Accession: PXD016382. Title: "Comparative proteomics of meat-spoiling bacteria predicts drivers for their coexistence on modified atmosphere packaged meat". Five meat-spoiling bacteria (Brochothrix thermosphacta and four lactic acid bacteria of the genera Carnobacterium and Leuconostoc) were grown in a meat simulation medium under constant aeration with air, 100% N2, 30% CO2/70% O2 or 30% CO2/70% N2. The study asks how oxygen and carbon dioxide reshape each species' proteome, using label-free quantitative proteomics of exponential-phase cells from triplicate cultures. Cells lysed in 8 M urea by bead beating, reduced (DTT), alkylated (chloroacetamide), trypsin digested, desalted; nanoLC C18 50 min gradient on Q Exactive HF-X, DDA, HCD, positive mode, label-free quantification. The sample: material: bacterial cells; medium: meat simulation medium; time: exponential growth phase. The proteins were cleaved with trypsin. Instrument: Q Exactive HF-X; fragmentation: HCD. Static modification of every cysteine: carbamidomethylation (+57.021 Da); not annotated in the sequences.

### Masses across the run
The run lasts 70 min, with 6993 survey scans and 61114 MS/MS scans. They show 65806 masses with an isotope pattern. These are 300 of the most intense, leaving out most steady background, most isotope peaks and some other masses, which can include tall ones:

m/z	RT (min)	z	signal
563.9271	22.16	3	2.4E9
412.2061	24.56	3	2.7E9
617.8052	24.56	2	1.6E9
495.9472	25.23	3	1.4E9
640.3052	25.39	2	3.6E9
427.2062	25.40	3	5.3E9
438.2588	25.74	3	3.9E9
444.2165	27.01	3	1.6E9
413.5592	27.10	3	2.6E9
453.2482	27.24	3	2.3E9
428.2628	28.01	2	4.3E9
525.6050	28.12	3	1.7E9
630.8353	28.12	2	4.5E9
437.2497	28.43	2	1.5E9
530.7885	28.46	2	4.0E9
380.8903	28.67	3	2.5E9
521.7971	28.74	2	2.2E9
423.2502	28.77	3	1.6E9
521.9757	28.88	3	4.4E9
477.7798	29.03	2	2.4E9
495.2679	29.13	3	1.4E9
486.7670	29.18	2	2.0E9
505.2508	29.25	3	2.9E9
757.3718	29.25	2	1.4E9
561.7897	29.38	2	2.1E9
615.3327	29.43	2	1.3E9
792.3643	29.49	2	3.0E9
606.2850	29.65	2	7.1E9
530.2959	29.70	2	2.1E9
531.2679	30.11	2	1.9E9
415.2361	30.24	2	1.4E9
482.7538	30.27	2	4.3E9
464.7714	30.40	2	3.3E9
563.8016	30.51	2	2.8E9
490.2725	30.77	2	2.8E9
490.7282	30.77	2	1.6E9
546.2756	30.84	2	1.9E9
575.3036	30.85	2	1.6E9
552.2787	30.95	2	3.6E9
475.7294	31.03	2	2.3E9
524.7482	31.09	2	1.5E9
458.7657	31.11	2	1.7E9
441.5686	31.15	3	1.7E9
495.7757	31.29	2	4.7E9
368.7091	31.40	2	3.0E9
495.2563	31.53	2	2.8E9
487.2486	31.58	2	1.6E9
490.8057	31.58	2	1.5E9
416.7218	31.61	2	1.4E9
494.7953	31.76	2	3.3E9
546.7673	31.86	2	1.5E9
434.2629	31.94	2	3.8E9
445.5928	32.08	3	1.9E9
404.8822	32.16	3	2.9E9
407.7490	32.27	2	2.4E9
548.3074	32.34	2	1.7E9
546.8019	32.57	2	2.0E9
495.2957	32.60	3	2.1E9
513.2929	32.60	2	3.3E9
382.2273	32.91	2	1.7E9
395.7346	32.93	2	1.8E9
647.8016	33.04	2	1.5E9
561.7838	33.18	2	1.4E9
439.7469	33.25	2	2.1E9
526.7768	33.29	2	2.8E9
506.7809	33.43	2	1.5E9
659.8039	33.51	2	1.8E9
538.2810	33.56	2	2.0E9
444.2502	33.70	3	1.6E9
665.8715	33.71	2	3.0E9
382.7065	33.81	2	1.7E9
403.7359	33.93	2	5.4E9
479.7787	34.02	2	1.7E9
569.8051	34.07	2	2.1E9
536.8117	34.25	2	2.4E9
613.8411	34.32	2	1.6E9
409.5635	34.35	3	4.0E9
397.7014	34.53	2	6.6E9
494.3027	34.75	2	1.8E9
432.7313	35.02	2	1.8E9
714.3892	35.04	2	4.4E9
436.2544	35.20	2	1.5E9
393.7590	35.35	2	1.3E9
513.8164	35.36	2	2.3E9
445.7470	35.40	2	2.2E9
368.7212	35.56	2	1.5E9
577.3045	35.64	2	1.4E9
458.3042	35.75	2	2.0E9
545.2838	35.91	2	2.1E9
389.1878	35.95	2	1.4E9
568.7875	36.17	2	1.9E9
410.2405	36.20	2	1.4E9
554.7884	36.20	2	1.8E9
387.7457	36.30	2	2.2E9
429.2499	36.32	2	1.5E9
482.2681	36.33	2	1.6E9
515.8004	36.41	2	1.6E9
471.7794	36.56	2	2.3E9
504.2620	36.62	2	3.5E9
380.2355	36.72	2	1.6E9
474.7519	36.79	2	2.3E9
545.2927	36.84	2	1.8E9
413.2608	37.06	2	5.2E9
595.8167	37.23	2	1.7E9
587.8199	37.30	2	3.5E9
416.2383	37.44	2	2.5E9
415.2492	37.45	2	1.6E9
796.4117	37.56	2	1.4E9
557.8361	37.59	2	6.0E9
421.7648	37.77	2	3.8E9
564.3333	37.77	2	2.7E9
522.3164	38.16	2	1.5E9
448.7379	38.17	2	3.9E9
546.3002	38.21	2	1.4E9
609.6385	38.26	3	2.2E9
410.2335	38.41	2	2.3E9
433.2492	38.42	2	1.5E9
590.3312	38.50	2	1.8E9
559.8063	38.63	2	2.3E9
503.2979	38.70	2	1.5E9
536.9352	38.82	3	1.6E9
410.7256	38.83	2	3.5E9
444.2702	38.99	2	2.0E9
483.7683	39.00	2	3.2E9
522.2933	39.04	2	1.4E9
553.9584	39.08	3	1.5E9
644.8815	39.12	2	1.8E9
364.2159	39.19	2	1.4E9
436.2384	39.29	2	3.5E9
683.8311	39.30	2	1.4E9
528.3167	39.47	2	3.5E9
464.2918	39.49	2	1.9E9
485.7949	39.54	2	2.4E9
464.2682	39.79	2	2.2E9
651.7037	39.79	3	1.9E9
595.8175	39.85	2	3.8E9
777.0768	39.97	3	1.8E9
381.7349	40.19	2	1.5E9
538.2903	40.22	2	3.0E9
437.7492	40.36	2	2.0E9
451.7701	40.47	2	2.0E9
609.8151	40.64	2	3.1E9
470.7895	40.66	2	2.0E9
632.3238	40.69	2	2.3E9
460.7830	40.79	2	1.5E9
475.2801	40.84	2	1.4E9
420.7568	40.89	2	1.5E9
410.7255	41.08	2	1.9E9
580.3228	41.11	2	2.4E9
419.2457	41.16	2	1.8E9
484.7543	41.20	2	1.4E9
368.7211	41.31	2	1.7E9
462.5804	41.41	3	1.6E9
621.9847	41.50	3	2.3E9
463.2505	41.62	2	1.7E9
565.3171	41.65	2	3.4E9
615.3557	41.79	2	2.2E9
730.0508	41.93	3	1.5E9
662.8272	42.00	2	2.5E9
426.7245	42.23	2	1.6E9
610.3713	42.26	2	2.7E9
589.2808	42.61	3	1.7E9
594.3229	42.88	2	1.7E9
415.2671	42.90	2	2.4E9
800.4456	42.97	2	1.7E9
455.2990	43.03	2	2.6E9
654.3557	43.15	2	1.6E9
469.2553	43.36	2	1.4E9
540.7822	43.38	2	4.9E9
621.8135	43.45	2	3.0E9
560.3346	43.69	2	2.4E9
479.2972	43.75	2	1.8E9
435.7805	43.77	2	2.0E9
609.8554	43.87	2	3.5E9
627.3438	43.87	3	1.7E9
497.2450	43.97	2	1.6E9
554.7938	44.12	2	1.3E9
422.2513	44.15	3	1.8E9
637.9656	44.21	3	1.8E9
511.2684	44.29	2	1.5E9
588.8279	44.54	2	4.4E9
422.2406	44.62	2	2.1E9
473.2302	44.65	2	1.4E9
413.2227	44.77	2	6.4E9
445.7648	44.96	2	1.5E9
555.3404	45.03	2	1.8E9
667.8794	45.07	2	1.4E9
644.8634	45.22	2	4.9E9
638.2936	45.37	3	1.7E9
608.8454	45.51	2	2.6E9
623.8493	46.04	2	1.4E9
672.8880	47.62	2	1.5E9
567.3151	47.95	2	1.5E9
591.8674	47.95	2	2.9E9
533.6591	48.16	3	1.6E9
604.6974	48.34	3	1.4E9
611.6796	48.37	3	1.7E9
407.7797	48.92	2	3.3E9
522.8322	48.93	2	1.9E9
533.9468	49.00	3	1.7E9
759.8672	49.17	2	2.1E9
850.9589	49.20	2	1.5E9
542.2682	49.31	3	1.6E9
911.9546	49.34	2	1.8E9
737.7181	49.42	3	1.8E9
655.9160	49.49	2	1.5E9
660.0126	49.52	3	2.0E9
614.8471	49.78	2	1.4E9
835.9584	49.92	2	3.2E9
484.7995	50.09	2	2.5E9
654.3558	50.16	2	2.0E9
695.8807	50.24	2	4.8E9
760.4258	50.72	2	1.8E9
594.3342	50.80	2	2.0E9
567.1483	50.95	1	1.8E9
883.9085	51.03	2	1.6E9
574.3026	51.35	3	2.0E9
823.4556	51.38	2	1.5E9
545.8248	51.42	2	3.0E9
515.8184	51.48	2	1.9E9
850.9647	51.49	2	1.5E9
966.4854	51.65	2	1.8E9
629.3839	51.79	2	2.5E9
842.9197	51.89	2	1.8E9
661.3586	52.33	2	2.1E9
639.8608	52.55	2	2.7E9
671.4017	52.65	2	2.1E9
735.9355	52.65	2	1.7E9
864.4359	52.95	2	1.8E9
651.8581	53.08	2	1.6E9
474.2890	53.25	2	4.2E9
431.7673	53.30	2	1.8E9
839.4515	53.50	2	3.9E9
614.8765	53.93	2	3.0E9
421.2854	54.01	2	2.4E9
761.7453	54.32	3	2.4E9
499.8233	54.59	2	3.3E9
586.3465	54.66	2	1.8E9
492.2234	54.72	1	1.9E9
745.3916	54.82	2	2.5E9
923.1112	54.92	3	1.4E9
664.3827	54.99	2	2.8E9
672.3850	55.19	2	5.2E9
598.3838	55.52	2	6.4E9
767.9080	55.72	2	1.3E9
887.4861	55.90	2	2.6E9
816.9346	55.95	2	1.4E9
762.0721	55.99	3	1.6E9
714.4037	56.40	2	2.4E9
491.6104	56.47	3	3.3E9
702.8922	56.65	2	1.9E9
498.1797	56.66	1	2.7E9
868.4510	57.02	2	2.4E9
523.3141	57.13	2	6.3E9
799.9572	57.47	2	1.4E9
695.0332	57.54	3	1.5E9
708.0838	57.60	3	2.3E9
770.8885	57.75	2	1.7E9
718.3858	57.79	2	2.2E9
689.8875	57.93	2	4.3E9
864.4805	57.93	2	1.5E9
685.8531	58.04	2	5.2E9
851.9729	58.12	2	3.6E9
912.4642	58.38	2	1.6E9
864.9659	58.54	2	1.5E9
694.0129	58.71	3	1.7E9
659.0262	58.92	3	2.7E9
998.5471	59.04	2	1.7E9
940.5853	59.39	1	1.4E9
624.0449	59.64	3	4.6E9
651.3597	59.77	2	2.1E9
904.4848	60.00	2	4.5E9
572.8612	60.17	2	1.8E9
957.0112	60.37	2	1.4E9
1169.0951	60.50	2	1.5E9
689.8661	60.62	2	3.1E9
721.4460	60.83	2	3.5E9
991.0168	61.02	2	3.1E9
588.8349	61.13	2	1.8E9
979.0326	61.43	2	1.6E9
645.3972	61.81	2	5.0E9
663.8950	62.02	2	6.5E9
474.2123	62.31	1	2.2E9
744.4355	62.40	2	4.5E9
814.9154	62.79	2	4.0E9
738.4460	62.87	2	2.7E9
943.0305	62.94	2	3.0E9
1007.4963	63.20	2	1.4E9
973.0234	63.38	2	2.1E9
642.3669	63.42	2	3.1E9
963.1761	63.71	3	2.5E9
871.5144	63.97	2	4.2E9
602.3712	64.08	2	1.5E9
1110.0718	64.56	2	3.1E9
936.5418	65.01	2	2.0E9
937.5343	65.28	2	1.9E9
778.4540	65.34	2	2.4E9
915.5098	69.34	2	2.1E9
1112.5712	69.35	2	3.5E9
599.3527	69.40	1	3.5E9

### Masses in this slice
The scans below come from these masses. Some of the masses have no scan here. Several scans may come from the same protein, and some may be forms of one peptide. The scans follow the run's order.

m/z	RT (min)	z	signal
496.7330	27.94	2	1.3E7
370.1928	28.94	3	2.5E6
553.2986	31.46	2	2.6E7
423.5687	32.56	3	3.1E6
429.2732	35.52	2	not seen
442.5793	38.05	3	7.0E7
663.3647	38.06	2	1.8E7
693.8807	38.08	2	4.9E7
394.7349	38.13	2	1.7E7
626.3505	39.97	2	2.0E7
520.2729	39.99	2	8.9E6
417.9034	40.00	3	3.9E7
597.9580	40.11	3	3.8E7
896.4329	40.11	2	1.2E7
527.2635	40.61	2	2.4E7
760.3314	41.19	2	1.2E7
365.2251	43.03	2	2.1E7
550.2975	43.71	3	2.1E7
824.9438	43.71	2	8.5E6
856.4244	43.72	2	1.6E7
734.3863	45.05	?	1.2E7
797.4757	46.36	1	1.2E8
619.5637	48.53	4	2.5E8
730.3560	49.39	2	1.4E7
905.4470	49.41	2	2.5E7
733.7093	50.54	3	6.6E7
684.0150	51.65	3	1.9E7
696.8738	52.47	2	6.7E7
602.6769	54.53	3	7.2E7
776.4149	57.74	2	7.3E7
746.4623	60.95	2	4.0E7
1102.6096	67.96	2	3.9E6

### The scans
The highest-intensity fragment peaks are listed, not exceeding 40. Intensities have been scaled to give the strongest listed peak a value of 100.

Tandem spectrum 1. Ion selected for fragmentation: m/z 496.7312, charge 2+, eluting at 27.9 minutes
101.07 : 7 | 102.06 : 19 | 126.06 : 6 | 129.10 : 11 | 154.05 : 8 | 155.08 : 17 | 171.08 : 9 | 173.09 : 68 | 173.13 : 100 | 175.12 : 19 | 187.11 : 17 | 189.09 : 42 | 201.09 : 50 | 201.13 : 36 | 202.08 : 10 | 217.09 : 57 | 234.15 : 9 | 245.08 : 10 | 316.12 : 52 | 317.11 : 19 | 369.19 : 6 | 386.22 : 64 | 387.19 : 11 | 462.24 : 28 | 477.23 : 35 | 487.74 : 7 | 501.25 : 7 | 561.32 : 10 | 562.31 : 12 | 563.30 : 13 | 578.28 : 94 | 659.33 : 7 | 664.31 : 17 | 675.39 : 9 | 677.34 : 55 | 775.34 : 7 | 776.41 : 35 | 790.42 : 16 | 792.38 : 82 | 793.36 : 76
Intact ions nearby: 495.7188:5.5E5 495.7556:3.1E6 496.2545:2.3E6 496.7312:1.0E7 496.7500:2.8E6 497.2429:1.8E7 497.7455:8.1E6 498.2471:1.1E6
Peak identities: 175.12 (y1), 477.23 (y4), 578.28 (y5), 677.34 (y6), 792.38 (y7), 201.09 (b2), 316.12 (b3), 775.34 (y7-17), 173.09 (a2), 217.09 (int. ED-28), 245.08 (int. ED), 102.06 (imm(E))
Peptide matches:
#1 AEDVTGNMR, probability 90%
Protein: DNA polymerase I (polA, A0AAW8R8W9)
Likely interfering peptide: TVEYDPNR/2 at m/z 497.24, with 201.13 (b2), 386.22 (y3), 501.25 (y4), 664.31 (y5), 793.36 (y6)

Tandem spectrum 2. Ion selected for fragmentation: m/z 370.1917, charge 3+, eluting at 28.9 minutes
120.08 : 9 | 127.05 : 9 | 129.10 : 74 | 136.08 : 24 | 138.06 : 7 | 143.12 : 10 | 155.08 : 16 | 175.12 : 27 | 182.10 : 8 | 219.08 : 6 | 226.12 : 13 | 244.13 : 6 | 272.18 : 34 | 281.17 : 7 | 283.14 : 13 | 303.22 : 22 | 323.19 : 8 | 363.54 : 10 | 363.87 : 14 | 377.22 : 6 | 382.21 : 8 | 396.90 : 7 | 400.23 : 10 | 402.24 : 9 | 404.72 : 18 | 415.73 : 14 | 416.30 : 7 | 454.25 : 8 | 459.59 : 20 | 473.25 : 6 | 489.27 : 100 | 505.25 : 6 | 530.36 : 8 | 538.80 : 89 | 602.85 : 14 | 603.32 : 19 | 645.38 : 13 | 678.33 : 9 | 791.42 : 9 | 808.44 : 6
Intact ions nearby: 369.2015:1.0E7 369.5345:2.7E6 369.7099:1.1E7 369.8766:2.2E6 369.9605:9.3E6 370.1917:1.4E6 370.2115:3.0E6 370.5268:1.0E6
Peak identities: 175.12 (y1), 303.22 (y2), 678.33 (y5), 791.42 (y6), 505.25 (y8(2+)), 473.25 (y8-64(2+)), 143.12 (a2)
Peptide matches:
#1 VAM[Oxidation]IEMDKR, probability 85%
#2 VAMIEM[Oxidation]DKR, probability 5%
The site of the modification is ambiguous.
Protein: DNA polymerase I (polA, A0AAW8R8W9)

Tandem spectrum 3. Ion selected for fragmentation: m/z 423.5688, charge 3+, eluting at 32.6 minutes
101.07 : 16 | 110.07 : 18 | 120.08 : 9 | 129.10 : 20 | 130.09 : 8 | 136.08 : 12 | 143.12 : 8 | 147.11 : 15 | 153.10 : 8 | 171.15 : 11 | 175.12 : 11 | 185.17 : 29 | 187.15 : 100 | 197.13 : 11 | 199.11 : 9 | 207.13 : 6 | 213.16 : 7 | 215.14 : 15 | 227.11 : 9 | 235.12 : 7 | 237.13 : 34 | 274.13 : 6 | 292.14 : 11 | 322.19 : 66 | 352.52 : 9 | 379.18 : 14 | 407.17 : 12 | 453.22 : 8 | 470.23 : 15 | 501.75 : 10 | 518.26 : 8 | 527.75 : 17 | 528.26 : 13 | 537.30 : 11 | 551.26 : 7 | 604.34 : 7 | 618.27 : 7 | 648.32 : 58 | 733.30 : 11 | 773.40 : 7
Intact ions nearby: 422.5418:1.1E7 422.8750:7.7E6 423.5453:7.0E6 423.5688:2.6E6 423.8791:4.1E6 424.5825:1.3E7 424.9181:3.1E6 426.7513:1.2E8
Peak identities: nothing assigned
Peptide matches: not identified

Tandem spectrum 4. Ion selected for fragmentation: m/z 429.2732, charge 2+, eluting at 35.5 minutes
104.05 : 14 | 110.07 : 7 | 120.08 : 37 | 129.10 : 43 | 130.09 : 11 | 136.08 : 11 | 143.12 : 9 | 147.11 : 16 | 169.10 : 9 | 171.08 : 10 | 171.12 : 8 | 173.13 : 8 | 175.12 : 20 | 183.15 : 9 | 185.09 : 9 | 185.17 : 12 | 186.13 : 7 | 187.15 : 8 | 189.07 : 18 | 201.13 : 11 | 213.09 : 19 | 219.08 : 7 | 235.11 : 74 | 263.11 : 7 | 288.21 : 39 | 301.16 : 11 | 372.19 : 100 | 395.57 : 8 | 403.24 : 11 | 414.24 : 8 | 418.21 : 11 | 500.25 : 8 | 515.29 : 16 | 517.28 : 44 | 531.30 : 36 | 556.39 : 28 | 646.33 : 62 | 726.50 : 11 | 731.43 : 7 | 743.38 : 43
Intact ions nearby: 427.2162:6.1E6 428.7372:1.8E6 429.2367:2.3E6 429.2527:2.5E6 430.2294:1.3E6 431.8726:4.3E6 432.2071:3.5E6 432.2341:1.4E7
Peak identities: 147.11 (y1), 556.39 (y5), 726.50 (y7), 189.07 (b2), 130.09 (y1-17), 104.05 (imm(M))
Peptide matches:
#1 MGLPAIKK, probability 90%
Protein: DNA polymerase I (polA, A0AAW8R8W9)

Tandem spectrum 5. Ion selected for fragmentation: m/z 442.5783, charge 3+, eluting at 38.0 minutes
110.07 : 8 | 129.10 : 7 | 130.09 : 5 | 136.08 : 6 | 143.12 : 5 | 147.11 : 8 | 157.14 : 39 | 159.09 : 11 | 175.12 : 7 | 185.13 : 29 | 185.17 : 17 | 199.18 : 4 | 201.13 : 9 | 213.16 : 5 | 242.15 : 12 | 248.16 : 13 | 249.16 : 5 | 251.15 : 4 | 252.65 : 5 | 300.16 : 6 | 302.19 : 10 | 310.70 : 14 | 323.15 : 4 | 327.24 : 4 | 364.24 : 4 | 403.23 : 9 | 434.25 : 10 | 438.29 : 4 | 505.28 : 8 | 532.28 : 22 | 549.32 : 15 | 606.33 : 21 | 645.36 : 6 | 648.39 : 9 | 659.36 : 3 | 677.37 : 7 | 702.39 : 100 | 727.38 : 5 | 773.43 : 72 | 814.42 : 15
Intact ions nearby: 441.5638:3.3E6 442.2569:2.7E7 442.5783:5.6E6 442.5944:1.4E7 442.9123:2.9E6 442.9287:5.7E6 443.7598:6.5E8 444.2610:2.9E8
Peak identities: 147.11 (y1), 727.38 (y6), 814.42 (y7), 213.16 (b2), 130.09 (y1-17), 185.17 (a2), 110.07 (imm(H))
Peptide matches:
#1 VLADISNDTHLK, probability 90%
Protein: DNA polymerase I (polA, A0AAW8R8W9)

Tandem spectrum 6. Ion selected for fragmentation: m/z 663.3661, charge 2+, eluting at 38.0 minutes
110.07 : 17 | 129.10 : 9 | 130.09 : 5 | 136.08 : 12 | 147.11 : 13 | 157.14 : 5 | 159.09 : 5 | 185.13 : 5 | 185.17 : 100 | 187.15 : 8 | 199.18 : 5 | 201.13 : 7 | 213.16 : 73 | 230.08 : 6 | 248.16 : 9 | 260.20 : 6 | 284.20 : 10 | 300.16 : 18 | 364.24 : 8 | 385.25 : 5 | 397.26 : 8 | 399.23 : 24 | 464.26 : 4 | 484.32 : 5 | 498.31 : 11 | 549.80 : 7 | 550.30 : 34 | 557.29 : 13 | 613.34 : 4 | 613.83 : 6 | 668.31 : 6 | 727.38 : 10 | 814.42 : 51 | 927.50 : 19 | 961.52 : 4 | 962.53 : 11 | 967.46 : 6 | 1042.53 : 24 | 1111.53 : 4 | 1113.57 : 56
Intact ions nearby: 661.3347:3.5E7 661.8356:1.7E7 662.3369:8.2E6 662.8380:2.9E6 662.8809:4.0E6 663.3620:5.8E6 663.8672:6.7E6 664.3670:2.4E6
The same neutral mass as scan 5, at another charge and at about the same time. Shared peaks include scan 5's b2, y1, y6 and y7.
Peak identities: 147.11 (y1), 260.20 (y2), 397.26 (y3), 498.31 (y4), 613.34 (y5), 727.38 (y6), 814.42 (y7), 927.50 (y8), 464.26 (y8(2+)), 1042.53 (y9), 1113.57 (y10), 557.29 (y10(2+)), 613.83 (y11(2+)), 213.16 (b2), 284.20 (b3), 399.23 (b4), 129.10 (y1-18), 130.09 (y1-17), 185.17 (a2), 157.14 (int. LA-28), 185.13 (int. LA), 201.13 (int. IS), 230.08 (int. ND), 300.16 (int. LAD), 110.07 (imm(H))
Peptide matches:
#1 VLADISNDTHLK, probability 99%
Protein: DNA polymerase I (polA, A0AAW8R8W9)

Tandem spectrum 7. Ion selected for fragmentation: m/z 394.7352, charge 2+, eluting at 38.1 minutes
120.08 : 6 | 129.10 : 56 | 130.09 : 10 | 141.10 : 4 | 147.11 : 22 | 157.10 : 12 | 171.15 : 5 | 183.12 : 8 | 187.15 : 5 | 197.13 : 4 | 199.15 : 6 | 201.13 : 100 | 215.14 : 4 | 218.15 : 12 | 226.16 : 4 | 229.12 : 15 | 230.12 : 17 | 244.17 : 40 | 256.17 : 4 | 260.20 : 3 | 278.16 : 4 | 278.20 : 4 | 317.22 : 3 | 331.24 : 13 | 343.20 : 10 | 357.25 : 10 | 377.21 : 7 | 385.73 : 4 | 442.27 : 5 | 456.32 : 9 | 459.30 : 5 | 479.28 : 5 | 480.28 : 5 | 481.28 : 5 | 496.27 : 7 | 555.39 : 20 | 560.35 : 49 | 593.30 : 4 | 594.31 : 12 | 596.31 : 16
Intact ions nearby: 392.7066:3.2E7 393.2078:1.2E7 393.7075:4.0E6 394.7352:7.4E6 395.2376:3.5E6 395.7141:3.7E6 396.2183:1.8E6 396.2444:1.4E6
Peak identities: 147.11 (y1), 218.15 (y2), 331.24 (y3), 459.30 (y4), 560.35 (y5), 229.12 (b2), 129.10 (y1-18), 130.09 (y1-17), 442.27 (y4-17), 201.13 (a2), 385.73 (precursor-18(2+)), 187.15 (int. LT-28), 197.13 (int. LT-18), 215.14 (int. LT), 230.12 (int. TQ), 343.20 (int. LTQ)
Peptide matches:
#1 DLTQLAK, probability 90%
Protein: DNA polymerase I (polA, A0AAW8R8W9)

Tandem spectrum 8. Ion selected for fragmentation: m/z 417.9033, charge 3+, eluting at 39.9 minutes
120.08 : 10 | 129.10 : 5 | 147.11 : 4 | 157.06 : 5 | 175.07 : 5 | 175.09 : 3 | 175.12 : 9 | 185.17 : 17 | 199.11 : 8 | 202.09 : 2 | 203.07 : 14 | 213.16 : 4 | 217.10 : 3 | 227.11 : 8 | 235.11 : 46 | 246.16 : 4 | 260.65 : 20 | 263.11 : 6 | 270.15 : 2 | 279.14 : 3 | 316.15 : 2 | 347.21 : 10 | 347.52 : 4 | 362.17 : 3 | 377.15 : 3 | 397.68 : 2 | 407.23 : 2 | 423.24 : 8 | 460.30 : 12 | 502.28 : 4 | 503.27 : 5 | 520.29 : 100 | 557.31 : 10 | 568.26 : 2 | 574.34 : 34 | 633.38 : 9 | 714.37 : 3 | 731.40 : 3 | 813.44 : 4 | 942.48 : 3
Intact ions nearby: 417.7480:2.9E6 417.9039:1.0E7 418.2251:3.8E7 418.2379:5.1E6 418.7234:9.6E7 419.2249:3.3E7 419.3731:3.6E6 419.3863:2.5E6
Peak identities: 147.11 (y1), 714.37 (y6), 813.44 (y7), 942.48 (y8), 213.16 (b2), 129.10 (y1-18), 185.17 (a2)
Peptide matches:
#1 LVPEVMEHAVK, probability 90%
Protein: DNA polymerase I (polA, A0AAW8R8W9)
Likely interfering peptide: DFNLTAR/2 at m/z 418.72, with 175.12 (y1), 246.16 (y2), 263.11 (b2), 347.21 (y3), 377.15 (b3), 460.30 (y4), 574.34 (y5)

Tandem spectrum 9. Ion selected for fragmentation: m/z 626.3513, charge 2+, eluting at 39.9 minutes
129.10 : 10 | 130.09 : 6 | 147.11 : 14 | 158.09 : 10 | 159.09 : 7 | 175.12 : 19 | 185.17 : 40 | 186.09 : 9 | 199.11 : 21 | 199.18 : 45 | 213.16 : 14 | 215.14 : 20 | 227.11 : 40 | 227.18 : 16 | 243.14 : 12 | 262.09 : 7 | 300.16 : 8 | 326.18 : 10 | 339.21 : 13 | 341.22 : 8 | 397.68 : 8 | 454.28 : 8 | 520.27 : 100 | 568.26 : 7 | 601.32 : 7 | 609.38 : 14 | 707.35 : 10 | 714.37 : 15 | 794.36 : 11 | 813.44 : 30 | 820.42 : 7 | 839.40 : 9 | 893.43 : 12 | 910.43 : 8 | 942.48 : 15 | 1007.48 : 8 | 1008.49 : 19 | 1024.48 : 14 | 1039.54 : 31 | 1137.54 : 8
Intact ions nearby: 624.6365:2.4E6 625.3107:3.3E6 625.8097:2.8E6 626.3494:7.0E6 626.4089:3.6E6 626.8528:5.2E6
Same neutral mass as scan 8, in a different charge state and at about the same time. Recurring here: scan 8's b2, y1, y6, y7 and y8.
Peak identities: 147.11 (y1), 454.28 (y4), 714.37 (y6), 813.44 (y7), 942.48 (y8), 1039.54 (y9), 520.27 (y9(2+)), 213.16 (b2), 129.10 (y1-18), 130.09 (y1-17), 185.17 (a2), 199.11 (int. PE-28), 227.11 (int. PE), 326.18 (int. VPE)
Peptide matches:
#1 LVPEVMEHAVK, probability 99%
Protein: DNA polymerase I (polA, A0AAW8R8W9)

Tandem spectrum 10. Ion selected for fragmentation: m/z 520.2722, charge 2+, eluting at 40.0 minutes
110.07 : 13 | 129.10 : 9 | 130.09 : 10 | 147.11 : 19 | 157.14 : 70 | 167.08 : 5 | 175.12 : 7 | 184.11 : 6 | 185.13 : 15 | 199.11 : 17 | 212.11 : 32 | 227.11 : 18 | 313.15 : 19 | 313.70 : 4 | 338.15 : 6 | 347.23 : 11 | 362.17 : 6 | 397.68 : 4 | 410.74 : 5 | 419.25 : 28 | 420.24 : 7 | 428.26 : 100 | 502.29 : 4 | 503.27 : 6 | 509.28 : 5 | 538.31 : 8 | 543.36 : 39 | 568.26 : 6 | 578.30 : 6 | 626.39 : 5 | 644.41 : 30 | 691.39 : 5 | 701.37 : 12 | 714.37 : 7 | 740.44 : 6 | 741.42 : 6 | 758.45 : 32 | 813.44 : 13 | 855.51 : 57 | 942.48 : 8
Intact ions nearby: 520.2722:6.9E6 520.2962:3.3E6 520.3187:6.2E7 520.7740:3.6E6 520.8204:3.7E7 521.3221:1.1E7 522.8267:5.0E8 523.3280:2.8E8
Relative to scan 9, this peptide measures about 212.16 Da lighter. The two peak together, so the shorter may have broken off the longer in the ion source. Shared peaks include that scan's y1, y6, y7 and y8.
Peak identities: 147.11 (y1), 714.37 (y6), 813.44 (y7), 942.48 (y8), 227.11 (b2), 362.17 (b6(2+)), 397.68 (b7(2+)), 129.10 (y1-18), 130.09 (y1-17), 199.11 (a2), 110.07 (imm(H))
Peptide matches:
#1 PEVMEHAVK, probability 99%
Protein: DNA polymerase I (polA, A0AAW8R8W9)

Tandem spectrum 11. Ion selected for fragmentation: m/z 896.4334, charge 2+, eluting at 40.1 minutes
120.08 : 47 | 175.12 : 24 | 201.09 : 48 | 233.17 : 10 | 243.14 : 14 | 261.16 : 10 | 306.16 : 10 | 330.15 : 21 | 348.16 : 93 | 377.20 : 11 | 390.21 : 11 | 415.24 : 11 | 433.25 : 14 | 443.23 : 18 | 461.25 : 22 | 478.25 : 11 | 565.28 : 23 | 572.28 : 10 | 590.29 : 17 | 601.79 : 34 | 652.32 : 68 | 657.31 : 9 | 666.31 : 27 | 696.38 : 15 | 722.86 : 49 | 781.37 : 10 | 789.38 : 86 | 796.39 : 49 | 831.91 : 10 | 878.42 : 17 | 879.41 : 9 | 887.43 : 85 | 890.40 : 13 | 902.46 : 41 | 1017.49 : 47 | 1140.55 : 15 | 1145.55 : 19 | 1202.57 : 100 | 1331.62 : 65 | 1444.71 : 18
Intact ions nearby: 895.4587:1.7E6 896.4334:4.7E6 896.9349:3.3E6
Peak identities: 175.12 (y1), 306.16 (y2), 377.20 (y3), 478.25 (y4), 565.28 (y5), 652.32 (y6), 789.38 (y7), 902.46 (y8), 1017.49 (y9), 1145.55 (y10), 1202.57 (y11), 601.79 (y11(2+)), 1331.62 (y12), 666.31 (y12(2+)), 1444.71 (y13), 722.86 (y13(2+)), 796.39 (y14(2+)), 831.91 (y15(2+)), 201.09 (b2), 348.16 (b3), 461.25 (b4), 590.29 (b5), 890.40 (b8), 1140.55 (b10), 657.31 (y12-18(2+)), 330.15 (b3-18), 443.23 (b4-18), 572.28 (b5-18), 433.25 (a4), 887.43 (precursor-18(2+)), 233.17 (int. FL-28), 243.14 (int. LE), 261.16 (int. FL), 390.21 (int. FLE), 120.08 (imm(F))
Peptide matches:
#1 EAFLEGQDIHSSTAMR, probability 99%
Protein: DNA polymerase I (polA, A0AAW8R8W9)

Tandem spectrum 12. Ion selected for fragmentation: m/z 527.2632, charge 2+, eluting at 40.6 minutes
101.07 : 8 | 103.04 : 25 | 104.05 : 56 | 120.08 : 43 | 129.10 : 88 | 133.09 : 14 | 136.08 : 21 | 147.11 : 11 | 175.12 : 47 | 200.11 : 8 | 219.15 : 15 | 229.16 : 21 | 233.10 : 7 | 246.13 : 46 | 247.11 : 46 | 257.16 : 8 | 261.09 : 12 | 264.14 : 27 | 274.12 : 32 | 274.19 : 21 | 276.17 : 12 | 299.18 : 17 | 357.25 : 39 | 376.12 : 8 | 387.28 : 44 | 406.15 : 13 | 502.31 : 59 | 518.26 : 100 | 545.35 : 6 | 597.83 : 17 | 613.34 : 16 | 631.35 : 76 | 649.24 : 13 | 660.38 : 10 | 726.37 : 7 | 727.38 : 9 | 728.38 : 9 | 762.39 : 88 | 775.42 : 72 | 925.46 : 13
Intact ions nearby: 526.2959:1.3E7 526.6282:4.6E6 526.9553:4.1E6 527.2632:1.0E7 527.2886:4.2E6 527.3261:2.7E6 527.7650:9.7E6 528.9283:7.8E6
Peak identities: 175.12 (y1), 274.19 (y2), 387.28 (y3), 502.31 (y4), 631.35 (y5), 762.39 (y6), 925.46 (y7), 257.16 (y2-17), 613.34 (y5-18), 274.12 (b2-18), 406.15 (b3-17), 649.24 (b5-18), 101.07 (a1), 264.14 (a2), 518.26 (precursor-18(2+)), 233.10 (int. ME-28), 261.09 (int. ME), 376.12 (int. MED), 104.05 (imm(M)), 136.08 (imm(Y))
Peptide matches:
#1 QYMEDIVR, probability 99%
Protein: DNA polymerase I (polA, A0AAW8R8W9)

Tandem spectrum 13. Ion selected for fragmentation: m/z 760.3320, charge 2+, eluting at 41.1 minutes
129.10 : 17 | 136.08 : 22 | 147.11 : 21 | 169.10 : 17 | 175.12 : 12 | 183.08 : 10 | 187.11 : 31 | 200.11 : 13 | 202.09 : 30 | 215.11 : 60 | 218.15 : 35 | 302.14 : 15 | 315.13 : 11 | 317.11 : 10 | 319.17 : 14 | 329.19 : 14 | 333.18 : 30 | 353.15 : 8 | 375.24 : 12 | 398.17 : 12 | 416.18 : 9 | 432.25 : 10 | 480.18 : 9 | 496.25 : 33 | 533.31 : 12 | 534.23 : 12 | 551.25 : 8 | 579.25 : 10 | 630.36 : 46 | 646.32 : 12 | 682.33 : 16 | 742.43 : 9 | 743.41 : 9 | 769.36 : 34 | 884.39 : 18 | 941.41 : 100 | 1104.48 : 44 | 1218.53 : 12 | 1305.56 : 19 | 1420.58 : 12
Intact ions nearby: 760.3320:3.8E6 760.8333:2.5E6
Peak identities: 147.11 (y1), 218.15 (y2), 333.18 (y3), 496.25 (y4), 682.33 (y5), 769.36 (y6), 884.39 (y7), 941.41 (y8), 1104.48 (y9), 1218.53 (y10), 1305.56 (y11), 1420.58 (y12), 215.11 (b2), 302.14 (b3), 416.18 (b4), 579.25 (b5), 129.10 (y1-18), 398.17 (b4-18), 187.11 (a2), 551.25 (a5), 202.09 (int. SN), 317.11 (int. DSN), 480.18 (int. DSNY), 136.08 (imm(Y))
Peptide matches:
#1 VDSNYGDSWYDAK, probability 99%
Protein: DNA polymerase I (polA, A0AAW8R8W9)

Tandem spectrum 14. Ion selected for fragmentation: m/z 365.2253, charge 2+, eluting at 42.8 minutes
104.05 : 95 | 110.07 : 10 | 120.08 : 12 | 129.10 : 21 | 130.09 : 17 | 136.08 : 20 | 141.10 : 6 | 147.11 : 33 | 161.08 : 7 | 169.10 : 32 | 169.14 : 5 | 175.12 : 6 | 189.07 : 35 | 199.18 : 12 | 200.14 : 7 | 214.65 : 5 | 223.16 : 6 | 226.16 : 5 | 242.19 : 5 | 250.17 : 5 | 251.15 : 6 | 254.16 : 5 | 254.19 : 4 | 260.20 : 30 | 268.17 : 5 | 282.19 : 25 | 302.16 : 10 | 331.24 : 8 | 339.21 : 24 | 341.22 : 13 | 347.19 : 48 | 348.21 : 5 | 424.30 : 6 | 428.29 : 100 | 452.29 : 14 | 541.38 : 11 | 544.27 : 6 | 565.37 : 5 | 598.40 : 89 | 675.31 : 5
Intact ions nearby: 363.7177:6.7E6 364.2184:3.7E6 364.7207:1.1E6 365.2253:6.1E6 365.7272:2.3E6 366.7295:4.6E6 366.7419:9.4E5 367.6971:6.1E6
Against scan 4, the neutral mass is about 128.10 Da lighter. Recurring here: that scan's b2 and y1. Shifted by that mass: scan 4's y5 to 428.29 (y4 here), y7 to 598.40 (y6 here).
Peak identities: 147.11 (y1), 260.20 (y2), 331.24 (y3), 428.29 (y4), 214.65 (y4(2+)), 541.38 (y5), 598.40 (y6), 189.07 (b2), 302.16 (b3), 129.10 (y1-18), 130.09 (y1-17), 242.19 (y2-18), 161.08 (a2), 141.10 (int. PA-28), 169.10 (int. PA), 268.17 (int. GLP), 282.19 (int. LPA), 339.21 (int. GLPA), 104.05 (imm(M))
Peptide matches:
#1 MGLPAIK, probability 99%
Protein: DNA polymerase I (polA, A0AAW8R8W9)

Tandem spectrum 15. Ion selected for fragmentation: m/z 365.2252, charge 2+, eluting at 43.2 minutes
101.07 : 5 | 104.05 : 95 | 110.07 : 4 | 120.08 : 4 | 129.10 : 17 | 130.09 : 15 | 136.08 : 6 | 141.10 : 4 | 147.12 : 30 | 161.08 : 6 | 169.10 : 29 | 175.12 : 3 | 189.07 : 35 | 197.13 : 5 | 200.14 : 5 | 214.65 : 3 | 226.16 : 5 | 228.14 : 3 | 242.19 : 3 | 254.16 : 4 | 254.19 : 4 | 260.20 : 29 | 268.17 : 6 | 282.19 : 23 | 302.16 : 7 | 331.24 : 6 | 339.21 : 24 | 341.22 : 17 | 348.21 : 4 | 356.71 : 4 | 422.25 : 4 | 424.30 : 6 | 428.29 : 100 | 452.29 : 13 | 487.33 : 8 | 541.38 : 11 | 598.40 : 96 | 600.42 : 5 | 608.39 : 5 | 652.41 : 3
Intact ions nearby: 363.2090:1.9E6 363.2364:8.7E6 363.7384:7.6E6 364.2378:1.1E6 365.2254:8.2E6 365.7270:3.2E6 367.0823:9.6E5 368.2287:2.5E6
Same precursor as scan 14 and at about the same time. Shared peaks include that scan's b3, y1, y2, y3, y4, y4(2+), y5 and y6.
Peak identities: 147.12 (y1), 260.20 (y2), 331.24 (y3), 428.29 (y4), 214.65 (y4(2+)), 541.38 (y5), 598.40 (y6), 189.07 (b2), 302.16 (b3), 129.10 (y1-18), 130.09 (y1-17), 242.19 (y2-18), 161.08 (a2), 356.71 (precursor-17(2+)), 141.10 (int. PA-28), 169.10 (int. PA), 268.17 (int. GLP), 282.19 (int. LPA), 339.21 (int. GLPA), 104.05 (imm(M))
Peptide matches:
#1 MGLPAIK, probability 99%
Protein: DNA polymerase I (polA, A0AAW8R8W9)

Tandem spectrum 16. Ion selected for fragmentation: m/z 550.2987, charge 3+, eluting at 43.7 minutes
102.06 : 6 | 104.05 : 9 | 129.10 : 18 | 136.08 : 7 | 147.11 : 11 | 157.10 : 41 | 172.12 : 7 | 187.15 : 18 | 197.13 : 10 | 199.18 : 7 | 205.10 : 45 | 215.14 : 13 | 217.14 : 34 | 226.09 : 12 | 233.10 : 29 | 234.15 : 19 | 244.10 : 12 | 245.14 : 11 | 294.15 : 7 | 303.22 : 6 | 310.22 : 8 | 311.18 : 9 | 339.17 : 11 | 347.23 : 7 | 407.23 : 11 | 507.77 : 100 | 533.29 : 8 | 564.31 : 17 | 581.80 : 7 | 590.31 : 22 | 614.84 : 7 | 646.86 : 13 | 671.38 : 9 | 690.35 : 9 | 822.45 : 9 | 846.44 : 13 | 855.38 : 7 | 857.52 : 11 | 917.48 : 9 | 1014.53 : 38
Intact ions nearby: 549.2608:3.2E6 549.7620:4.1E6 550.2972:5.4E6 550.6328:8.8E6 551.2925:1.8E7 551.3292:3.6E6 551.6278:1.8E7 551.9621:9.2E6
Peak identities: 147.11 (y1), 234.15 (y2), 347.23 (y3), 822.45 (y7), 533.29 (y9(2+)), 590.31 (y10(2+)), 646.86 (y11(2+)), 244.10 (b2), 129.10 (y1-18), 581.80 (y10-17(2+)), 226.09 (b2-18), 339.17 (b3-18), 102.06 (a1)
Peptide matches:
#1 ENLINDKEQAFLSK, probability 99%
Protein: DNA polymerase I (polA, A0AAW8R8W9)

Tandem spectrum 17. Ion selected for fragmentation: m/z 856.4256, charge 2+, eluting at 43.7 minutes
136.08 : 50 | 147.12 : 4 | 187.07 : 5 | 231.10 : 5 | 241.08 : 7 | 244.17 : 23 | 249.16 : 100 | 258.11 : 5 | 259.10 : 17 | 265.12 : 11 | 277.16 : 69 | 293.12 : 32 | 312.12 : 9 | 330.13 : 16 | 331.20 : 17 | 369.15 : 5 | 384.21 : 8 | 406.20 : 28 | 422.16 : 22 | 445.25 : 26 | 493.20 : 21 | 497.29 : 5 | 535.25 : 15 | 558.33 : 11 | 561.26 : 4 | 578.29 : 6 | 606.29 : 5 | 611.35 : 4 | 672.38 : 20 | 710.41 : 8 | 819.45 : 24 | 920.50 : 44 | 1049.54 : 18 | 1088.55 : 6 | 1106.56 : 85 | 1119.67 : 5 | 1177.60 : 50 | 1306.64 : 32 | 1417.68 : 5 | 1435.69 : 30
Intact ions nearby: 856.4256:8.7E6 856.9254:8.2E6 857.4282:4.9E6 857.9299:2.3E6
Peak identities: 147.12 (y1), 244.17 (y2), 331.20 (y3), 445.25 (y4), 558.33 (y5), 672.38 (y6), 819.45 (y7), 920.50 (y8), 1049.54 (y9), 1106.56 (y10), 1177.60 (y11), 1306.64 (y12), 1435.69 (y13), 277.16 (b2), 406.20 (b3), 535.25 (b4), 606.29 (b5), 1088.55 (y10-18), 1417.68 (y13-18), 249.16 (a2), 578.29 (a5), 187.07 (int. GE), 231.10 (int. ET), 241.08 (int. EE-18), 258.11 (int. EAG), 259.10 (int. EE), 265.12 (int. YE-28), 293.12 (int. YE), 312.12 (int. EEA-18), 330.13 (int. EEA), 422.16 (int. YEE), 493.20 (int. YEEA), 136.08 (imm(Y))
Peptide matches:
#1 IYEEAGETFNINSPK, probability 99%
Protein: DNA polymerase I (polA, A0AAW8R8W9)

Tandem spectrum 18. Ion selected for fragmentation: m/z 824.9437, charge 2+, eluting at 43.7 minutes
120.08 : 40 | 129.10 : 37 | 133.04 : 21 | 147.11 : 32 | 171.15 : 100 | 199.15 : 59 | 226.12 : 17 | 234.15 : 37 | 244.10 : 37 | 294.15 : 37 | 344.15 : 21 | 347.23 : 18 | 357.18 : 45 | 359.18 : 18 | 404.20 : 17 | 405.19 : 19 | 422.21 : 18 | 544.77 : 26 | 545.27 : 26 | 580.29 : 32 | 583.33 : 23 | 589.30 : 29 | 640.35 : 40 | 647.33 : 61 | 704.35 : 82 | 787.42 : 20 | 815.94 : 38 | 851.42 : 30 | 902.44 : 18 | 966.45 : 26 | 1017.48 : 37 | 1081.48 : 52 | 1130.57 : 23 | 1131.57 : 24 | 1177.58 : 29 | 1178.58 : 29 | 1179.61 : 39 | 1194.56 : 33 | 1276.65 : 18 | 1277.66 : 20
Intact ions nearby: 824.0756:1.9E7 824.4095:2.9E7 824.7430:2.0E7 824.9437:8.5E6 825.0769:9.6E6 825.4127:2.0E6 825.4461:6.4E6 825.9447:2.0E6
The same neutral mass as scan 16, at another charge and at about the same time. Recurring here: scan 16's b2, y1, y2 and y3.
Peak identities: 147.11 (y1), 234.15 (y2), 347.23 (y3), 1179.61 (y10), 244.10 (b2), 357.18 (b3), 129.10 (y1-18), 815.94 (precursor-18(2+)), 120.08 (imm(F))
Peptide matches:
#1 ENLINDKEQAFLSK, probability 90%
Protein: DNA polymerase I (polA, A0AAW8R8W9)

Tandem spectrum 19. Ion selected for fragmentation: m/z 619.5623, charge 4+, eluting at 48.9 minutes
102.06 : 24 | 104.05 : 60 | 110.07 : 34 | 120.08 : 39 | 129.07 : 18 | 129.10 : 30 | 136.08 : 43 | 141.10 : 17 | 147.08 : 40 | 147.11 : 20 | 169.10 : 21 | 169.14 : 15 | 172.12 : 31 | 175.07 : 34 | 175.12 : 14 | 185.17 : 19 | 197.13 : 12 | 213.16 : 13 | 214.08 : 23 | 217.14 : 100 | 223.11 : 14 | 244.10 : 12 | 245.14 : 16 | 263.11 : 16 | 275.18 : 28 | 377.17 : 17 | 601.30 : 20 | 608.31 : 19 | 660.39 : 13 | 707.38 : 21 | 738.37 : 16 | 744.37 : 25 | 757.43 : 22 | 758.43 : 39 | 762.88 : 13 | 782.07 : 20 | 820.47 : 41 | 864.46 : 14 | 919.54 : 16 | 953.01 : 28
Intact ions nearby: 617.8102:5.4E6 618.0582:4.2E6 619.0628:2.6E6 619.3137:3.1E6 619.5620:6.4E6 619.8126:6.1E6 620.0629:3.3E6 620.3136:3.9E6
Peak identities: 147.11 (y1), 275.18 (y3), 608.31 (y6), 707.38 (y7), 820.47 (y8), 919.54 (y9), 864.46 (y16(2+)), 744.37 (y20(3+)), 782.07 (y21(3+)), 245.14 (b2), 129.10 (y1-18), 217.14 (a2), 129.07 (int. AG), 185.17 (int. VL-28), 213.16 (int. VL), 244.10 (int. EN), 263.11 (int. FD), 102.06 (imm(E)), 104.05 (imm(M)), 110.07 (imm(H)), 120.08 (imm(F))
Peptide matches:
#1 MLENEMSKEEPTHVLVAFDAGK, probability 90%
Protein: DNA polymerase I (polA, A0AAW8R8W9)

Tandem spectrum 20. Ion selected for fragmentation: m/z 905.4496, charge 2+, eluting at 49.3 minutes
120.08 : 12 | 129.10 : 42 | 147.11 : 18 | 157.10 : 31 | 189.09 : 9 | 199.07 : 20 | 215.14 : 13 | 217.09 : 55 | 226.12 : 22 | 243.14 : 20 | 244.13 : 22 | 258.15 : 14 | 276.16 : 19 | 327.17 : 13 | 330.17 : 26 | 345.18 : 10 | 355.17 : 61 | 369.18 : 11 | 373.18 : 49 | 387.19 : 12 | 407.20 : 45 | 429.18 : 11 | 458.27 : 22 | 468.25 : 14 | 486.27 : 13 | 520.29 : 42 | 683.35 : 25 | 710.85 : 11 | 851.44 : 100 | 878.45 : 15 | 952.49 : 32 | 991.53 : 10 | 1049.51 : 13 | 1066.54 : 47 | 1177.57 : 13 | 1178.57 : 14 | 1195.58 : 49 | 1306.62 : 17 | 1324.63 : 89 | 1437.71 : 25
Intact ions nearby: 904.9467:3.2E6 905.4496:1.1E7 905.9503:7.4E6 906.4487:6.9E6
Peak identities: 147.11 (y1), 276.16 (y2), 407.20 (y3), 520.29 (y4), 683.35 (y5), 851.44 (y7), 952.49 (y8), 1066.54 (y9), 1195.58 (y10), 1324.63 (y11), 1437.71 (y12), 157.10 (b2), 244.13 (b3), 373.18 (b4), 486.27 (b5), 258.15 (y2-18), 1049.51 (y9-17), 1177.57 (y10-18), 1306.62 (y11-18), 710.85 (y12-17(2+)), 226.12 (b3-18), 355.17 (b4-18), 468.25 (b5-18), 129.10 (a2), 345.18 (a4), 458.27 (a5), 189.09 (int. SE-28), 199.07 (int. SE-18), 215.14 (int. EI-28), 217.09 (int. SE), 243.14 (int. EI), 330.17 (int. SEI)
Peptide matches:
#1 GVSEIEENTPAYLMEK, probability 99%
Protein: DNA polymerase I (polA, A0AAW8R8W9)

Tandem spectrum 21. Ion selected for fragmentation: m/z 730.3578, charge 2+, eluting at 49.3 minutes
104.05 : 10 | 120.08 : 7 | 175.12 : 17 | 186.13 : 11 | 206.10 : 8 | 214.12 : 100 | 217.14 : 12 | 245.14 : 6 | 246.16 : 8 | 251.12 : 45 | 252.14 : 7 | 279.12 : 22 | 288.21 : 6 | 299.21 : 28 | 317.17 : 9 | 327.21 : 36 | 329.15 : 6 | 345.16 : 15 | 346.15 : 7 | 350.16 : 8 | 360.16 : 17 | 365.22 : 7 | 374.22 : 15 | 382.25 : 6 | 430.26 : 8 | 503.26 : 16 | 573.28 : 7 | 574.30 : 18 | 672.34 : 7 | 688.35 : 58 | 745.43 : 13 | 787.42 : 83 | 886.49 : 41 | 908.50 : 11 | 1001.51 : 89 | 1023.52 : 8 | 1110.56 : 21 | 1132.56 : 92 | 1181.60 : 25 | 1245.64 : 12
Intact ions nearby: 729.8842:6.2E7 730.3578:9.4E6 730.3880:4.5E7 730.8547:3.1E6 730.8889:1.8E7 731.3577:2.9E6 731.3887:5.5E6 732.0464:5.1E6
Peak identities: 175.12 (y1), 288.21 (y2), 745.43 (y6), 908.50 (y7), 1023.52 (y8), 1110.56 (y9), 1181.60 (y10), 279.12 (b2), 350.16 (b3), 503.26 (y8-18(2+)), 251.12 (a2), 104.05 (imm(M)), 120.08 (imm(F))
Peptide matches:
#1 MFASDYSQIELR, probability 99%
Protein: DNA polymerase I (polA, A0AAW8R8W9)
Likely interfering peptide: GGVIMDVVNAEQAR/2 at m/z 729.88, with 214.12 (b3), 246.16 (y2), 327.21 (b4), 374.22 (y3), 573.28 (b6), 574.30 (y5), 688.35 (y6), 787.42 (y7), 886.49 (y8), 1001.51 (y9), 1132.56 (y10), 1245.64 (y11)

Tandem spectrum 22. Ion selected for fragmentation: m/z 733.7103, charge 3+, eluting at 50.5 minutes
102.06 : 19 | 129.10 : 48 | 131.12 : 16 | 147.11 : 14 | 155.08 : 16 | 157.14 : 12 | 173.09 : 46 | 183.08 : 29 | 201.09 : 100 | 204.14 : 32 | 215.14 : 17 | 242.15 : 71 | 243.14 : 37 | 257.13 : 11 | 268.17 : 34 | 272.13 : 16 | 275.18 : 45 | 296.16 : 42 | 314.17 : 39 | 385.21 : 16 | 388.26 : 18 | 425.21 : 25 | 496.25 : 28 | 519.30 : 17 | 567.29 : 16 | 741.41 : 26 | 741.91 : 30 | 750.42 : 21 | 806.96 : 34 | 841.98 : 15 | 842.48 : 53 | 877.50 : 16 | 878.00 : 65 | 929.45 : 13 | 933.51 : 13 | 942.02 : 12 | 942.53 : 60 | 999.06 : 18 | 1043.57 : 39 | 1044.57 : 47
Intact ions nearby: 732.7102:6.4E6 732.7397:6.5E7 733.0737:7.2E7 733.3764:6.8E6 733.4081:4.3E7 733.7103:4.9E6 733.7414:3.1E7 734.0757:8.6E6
Peak identities: 147.11 (y1), 496.25 (y4), 929.45 (y16(2+)), 242.15 (b2)
Peptide matches:
#1 LQVPLKVDSNYGDSWYDAK via the M+1 peak, probability 40%
Protein: DNA polymerase I (polA, A0AAW8R8W9), if the peptide is right

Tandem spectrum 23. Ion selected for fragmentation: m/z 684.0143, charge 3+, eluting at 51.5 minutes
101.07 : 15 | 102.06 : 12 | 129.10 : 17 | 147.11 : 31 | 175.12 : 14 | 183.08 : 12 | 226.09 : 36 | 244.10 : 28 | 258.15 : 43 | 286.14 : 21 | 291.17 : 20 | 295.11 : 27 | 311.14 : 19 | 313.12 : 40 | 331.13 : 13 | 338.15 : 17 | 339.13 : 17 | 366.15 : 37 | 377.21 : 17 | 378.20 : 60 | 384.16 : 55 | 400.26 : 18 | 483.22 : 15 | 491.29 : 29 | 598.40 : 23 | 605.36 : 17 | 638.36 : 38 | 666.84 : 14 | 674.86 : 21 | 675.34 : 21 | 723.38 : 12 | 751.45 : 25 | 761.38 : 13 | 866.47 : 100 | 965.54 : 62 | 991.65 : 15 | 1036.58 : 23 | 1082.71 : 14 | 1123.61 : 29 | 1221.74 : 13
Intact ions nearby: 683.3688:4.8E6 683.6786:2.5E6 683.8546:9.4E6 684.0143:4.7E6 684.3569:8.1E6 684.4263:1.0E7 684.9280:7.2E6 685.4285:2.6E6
Peak identities: 147.11 (y1), 400.26 (y4), 666.84 (y11(2+)), 723.38 (y12(2+)), 183.08 (b2-18), 311.14 (b3-18), 102.06 (a1)
Peptide matches:
#1 EAQQFIDTYFDKYPGVK via the M+1 peak, probability 75%
Protein: DNA polymerase I (polA, A0AAW8R8W9), if the peptide is right

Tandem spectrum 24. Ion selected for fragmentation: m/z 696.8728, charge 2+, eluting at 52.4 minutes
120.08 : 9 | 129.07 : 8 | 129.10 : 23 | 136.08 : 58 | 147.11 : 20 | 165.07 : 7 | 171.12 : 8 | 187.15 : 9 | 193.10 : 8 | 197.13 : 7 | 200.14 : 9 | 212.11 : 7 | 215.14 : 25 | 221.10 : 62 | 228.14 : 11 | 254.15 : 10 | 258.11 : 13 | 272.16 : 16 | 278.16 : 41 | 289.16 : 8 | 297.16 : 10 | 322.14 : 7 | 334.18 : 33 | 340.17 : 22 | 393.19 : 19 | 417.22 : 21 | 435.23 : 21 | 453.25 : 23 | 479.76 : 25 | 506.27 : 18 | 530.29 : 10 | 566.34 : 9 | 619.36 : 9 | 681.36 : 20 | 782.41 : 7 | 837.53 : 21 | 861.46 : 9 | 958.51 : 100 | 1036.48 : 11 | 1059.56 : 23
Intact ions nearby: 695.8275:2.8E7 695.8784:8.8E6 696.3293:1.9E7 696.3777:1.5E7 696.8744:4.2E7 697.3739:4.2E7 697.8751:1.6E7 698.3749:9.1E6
Peak identities: 147.11 (y1), 278.16 (y2), 393.19 (y3), 506.27 (y4), 619.36 (y5), 861.46 (y7), 958.51 (y8), 479.76 (y8(2+)), 1059.56 (y9), 530.29 (y9(2+)), 221.10 (b2), 334.18 (b3), 435.23 (b4), 129.10 (y1-18), 417.22 (b4-18), 193.10 (a2), 171.12 (int. GL), 187.15 (int. LT-28), 197.13 (int. LT-18), 212.11 (int. PN), 215.14 (int. LT), 254.15 (int. GLT-18), 272.16 (int. GLT), 340.17 (int. PNQ), 453.25 (int. PNQI), 566.34 (int. PNQII), 681.36 (int. PNQIID), 136.08 (imm(Y))
Peptide matches:
#1 YGLTPNQIIDMK, probability 99%
Protein: DNA polymerase I (polA, A0AAW8R8W9)

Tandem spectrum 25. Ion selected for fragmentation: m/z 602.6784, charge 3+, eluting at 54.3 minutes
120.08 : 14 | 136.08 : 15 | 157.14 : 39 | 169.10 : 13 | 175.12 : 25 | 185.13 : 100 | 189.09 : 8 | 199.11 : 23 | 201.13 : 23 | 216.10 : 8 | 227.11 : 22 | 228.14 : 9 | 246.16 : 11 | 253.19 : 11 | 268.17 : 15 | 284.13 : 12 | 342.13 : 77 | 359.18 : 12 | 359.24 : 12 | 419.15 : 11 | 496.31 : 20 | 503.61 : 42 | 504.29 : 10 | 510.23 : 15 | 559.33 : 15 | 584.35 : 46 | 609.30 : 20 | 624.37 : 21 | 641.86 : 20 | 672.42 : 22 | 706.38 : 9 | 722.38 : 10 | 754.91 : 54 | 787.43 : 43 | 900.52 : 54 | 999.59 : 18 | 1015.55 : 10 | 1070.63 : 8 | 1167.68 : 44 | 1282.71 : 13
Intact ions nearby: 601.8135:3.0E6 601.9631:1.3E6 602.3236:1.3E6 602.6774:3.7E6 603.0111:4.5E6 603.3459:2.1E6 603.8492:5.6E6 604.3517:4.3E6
Peak identities: 175.12 (y1), 246.16 (y2), 359.24 (y3), 496.31 (y4), 624.37 (y5), 787.43 (y6), 900.52 (y7), 999.59 (y8), 1070.63 (y9), 1167.68 (y10), 584.35 (y10(2+)), 1282.71 (y11), 641.86 (y11(2+)), 706.38 (y12(2+)), 754.91 (y13(2+)), 503.61 (y13(3+)), 185.13 (b2), 157.14 (a2), 169.10 (int. PA), 199.11 (int. PE-28), 227.11 (int. PE), 268.17 (int. PAV), 284.13 (int. DPA), 342.13 (int. PED), 504.29 (int. VLYQ), 510.23 (int. PEDPA), 609.30 (int. PEDPAV), 136.08 (imm(Y))
Peptide matches:
#1 IAIPEDPAVLYQHLAR, probability 99%
Protein: DNA polymerase I (polA, A0AAW8R8W9)
Likely interfering peptide: STDDILAEALR/2 at m/z 602.32, with 189.09 (b2), 419.15 (b4), 559.33 (y5), 672.42 (y6), 1015.55 (y9)

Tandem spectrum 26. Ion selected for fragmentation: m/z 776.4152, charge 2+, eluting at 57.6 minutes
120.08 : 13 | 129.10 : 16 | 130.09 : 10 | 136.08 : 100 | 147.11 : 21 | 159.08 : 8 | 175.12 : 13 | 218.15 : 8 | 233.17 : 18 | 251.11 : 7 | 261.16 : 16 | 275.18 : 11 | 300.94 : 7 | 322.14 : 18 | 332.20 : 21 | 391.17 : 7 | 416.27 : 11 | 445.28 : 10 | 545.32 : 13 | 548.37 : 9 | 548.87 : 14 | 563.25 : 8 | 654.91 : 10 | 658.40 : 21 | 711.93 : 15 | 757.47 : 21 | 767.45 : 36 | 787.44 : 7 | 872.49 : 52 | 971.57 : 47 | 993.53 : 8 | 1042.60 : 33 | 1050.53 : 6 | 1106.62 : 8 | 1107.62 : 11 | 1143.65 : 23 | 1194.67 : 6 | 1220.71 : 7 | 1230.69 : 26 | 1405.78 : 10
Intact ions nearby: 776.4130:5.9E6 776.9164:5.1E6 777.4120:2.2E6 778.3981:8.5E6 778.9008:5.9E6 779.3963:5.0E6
Peak identities: 175.12 (y1), 416.27 (y3), 658.40 (y5), 757.47 (y6), 872.49 (y7), 971.57 (y8), 1042.60 (y9), 1143.65 (y10), 1230.69 (y11), 159.08 (b2), 322.14 (b3), 391.17 (b4-18), 563.25 (b6-18), 251.11 (int. YS), 136.08 (imm(Y))
Peptide matches:
#1 TGYSTAVDVLEQLR, probability 99%
Protein: DNA polymerase I (polA, A0AAW8R8W9)

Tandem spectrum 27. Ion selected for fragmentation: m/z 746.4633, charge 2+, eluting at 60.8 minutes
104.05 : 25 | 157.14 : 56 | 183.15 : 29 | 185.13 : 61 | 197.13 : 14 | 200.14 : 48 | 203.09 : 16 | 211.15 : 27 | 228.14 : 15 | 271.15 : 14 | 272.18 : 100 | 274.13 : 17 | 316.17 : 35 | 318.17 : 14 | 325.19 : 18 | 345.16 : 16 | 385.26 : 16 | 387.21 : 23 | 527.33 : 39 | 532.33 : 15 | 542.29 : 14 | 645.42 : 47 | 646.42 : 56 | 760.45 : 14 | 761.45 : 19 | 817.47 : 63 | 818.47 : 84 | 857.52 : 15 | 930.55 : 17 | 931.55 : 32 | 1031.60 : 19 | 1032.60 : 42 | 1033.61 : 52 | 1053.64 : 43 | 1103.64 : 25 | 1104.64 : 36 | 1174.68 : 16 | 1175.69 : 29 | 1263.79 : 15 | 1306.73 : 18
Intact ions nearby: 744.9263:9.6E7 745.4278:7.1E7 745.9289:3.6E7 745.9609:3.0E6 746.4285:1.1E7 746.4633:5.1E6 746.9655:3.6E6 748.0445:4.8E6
Peak identities: nothing assigned
Peptide matches: no confident match

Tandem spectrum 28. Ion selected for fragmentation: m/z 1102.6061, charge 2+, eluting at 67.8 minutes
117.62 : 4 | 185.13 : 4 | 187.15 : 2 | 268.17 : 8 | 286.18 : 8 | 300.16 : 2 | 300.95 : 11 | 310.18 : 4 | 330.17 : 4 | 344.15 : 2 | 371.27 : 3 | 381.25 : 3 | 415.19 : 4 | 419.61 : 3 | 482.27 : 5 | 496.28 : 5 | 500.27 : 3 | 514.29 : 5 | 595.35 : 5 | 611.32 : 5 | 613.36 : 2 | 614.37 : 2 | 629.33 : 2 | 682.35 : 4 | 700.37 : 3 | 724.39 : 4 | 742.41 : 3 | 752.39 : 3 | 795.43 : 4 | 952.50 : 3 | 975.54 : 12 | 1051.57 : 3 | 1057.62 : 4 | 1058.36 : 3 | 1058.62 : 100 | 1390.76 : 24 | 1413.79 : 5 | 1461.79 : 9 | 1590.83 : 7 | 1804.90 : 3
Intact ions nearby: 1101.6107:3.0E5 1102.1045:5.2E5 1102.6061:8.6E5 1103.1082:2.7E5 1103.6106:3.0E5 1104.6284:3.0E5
Peak identities: 310.18 (y2), 752.39 (y6), 952.50 (y8), 1051.57 (y9), 1390.76 (y12), 1461.79 (y13), 1590.83 (y14), 1804.90 (y16), 185.13 (b2), 286.18 (b3), 514.29 (b5), 613.36 (b6), 742.41 (b7), 268.17 (b3-18), 381.25 (b4-18), 496.28 (b5-18), 595.35 (b6-18), 724.39 (b7-18), 795.43 (b8-18), 300.16 (int. VEA), 330.17 (int. TID), 344.15 (int. DVE)
Peptide matches:
#1 LATIDVEAPLEVTVDDLVYK via the M+1 peak, probability 99%
Protein: DNA polymerase I (polA, A0AAW8R8W9)

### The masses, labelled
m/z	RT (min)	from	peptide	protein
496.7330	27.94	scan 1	AEDVTGNMR	polA
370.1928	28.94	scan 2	VAM[Oxidation]IEMDKR (site uncertain)	polA
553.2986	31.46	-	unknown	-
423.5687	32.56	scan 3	unknown	-
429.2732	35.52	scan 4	MGLPAIKK	polA
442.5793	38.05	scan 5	VLADISNDTHLK	polA
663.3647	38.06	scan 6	VLADISNDTHLK	polA
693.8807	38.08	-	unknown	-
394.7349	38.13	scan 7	DLTQLAK	polA
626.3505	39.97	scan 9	LVPEVMEHAVK	polA
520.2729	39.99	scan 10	PEVMEHAVK	polA
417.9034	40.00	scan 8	LVPEVMEHAVK	polA
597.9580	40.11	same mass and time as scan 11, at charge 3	EAFLEGQDIHSSTAMR	polA
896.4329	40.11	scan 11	EAFLEGQDIHSSTAMR	polA
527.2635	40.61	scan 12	QYMEDIVR	polA
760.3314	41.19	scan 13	VDSNYGDSWYDAK	polA
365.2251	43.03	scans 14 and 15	MGLPAIK	polA
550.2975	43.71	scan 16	ENLINDKEQAFLSK	polA
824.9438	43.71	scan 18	ENLINDKEQAFLSK	polA
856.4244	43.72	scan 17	IYEEAGETFNINSPK	polA
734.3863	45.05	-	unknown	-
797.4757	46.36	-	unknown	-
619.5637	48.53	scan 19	MLENEMSKEEPTHVLVAFDAGK	polA
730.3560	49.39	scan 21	MFASDYSQIELR	polA
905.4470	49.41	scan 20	GVSEIEENTPAYLMEK	polA
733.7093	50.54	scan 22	LQVPLKVDSNYGDSWYDAK via the M+1 peak (only a guess)	polA, if the peptide is right
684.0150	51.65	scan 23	EAQQFIDTYFDKYPGVK via the M+1 peak (uncertain)	polA, if the peptide is right
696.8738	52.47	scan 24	YGLTPNQIIDMK	polA
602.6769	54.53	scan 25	IAIPEDPAVLYQHLAR	polA
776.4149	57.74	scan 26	TGYSTAVDVLEQLR	polA
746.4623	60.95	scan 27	unknown	-
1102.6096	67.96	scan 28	LATIDVEAPLEVTVDDLVYK via the M+1 peak	polA

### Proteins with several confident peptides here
- Scans 1, 2, 4, 5, 6, 7, 8, 9, 10, 11, 12, 13, 14, 15, 16, 17, 18, 19, 20, 21, 24, 25, 26 and 28: 20 peptides of DNA polymerase I (polA, A0AAW8R8W9). These scans cover residues 47-68, 142-148, 159-186, 234-247, 249-268, 443-458, 527-541, 551-558, 561-574, 658-697, 704-712, 758-765, 816-824, 857-867 and 874-886 of its 886 residues. Scans 22 and 23 may belong here too.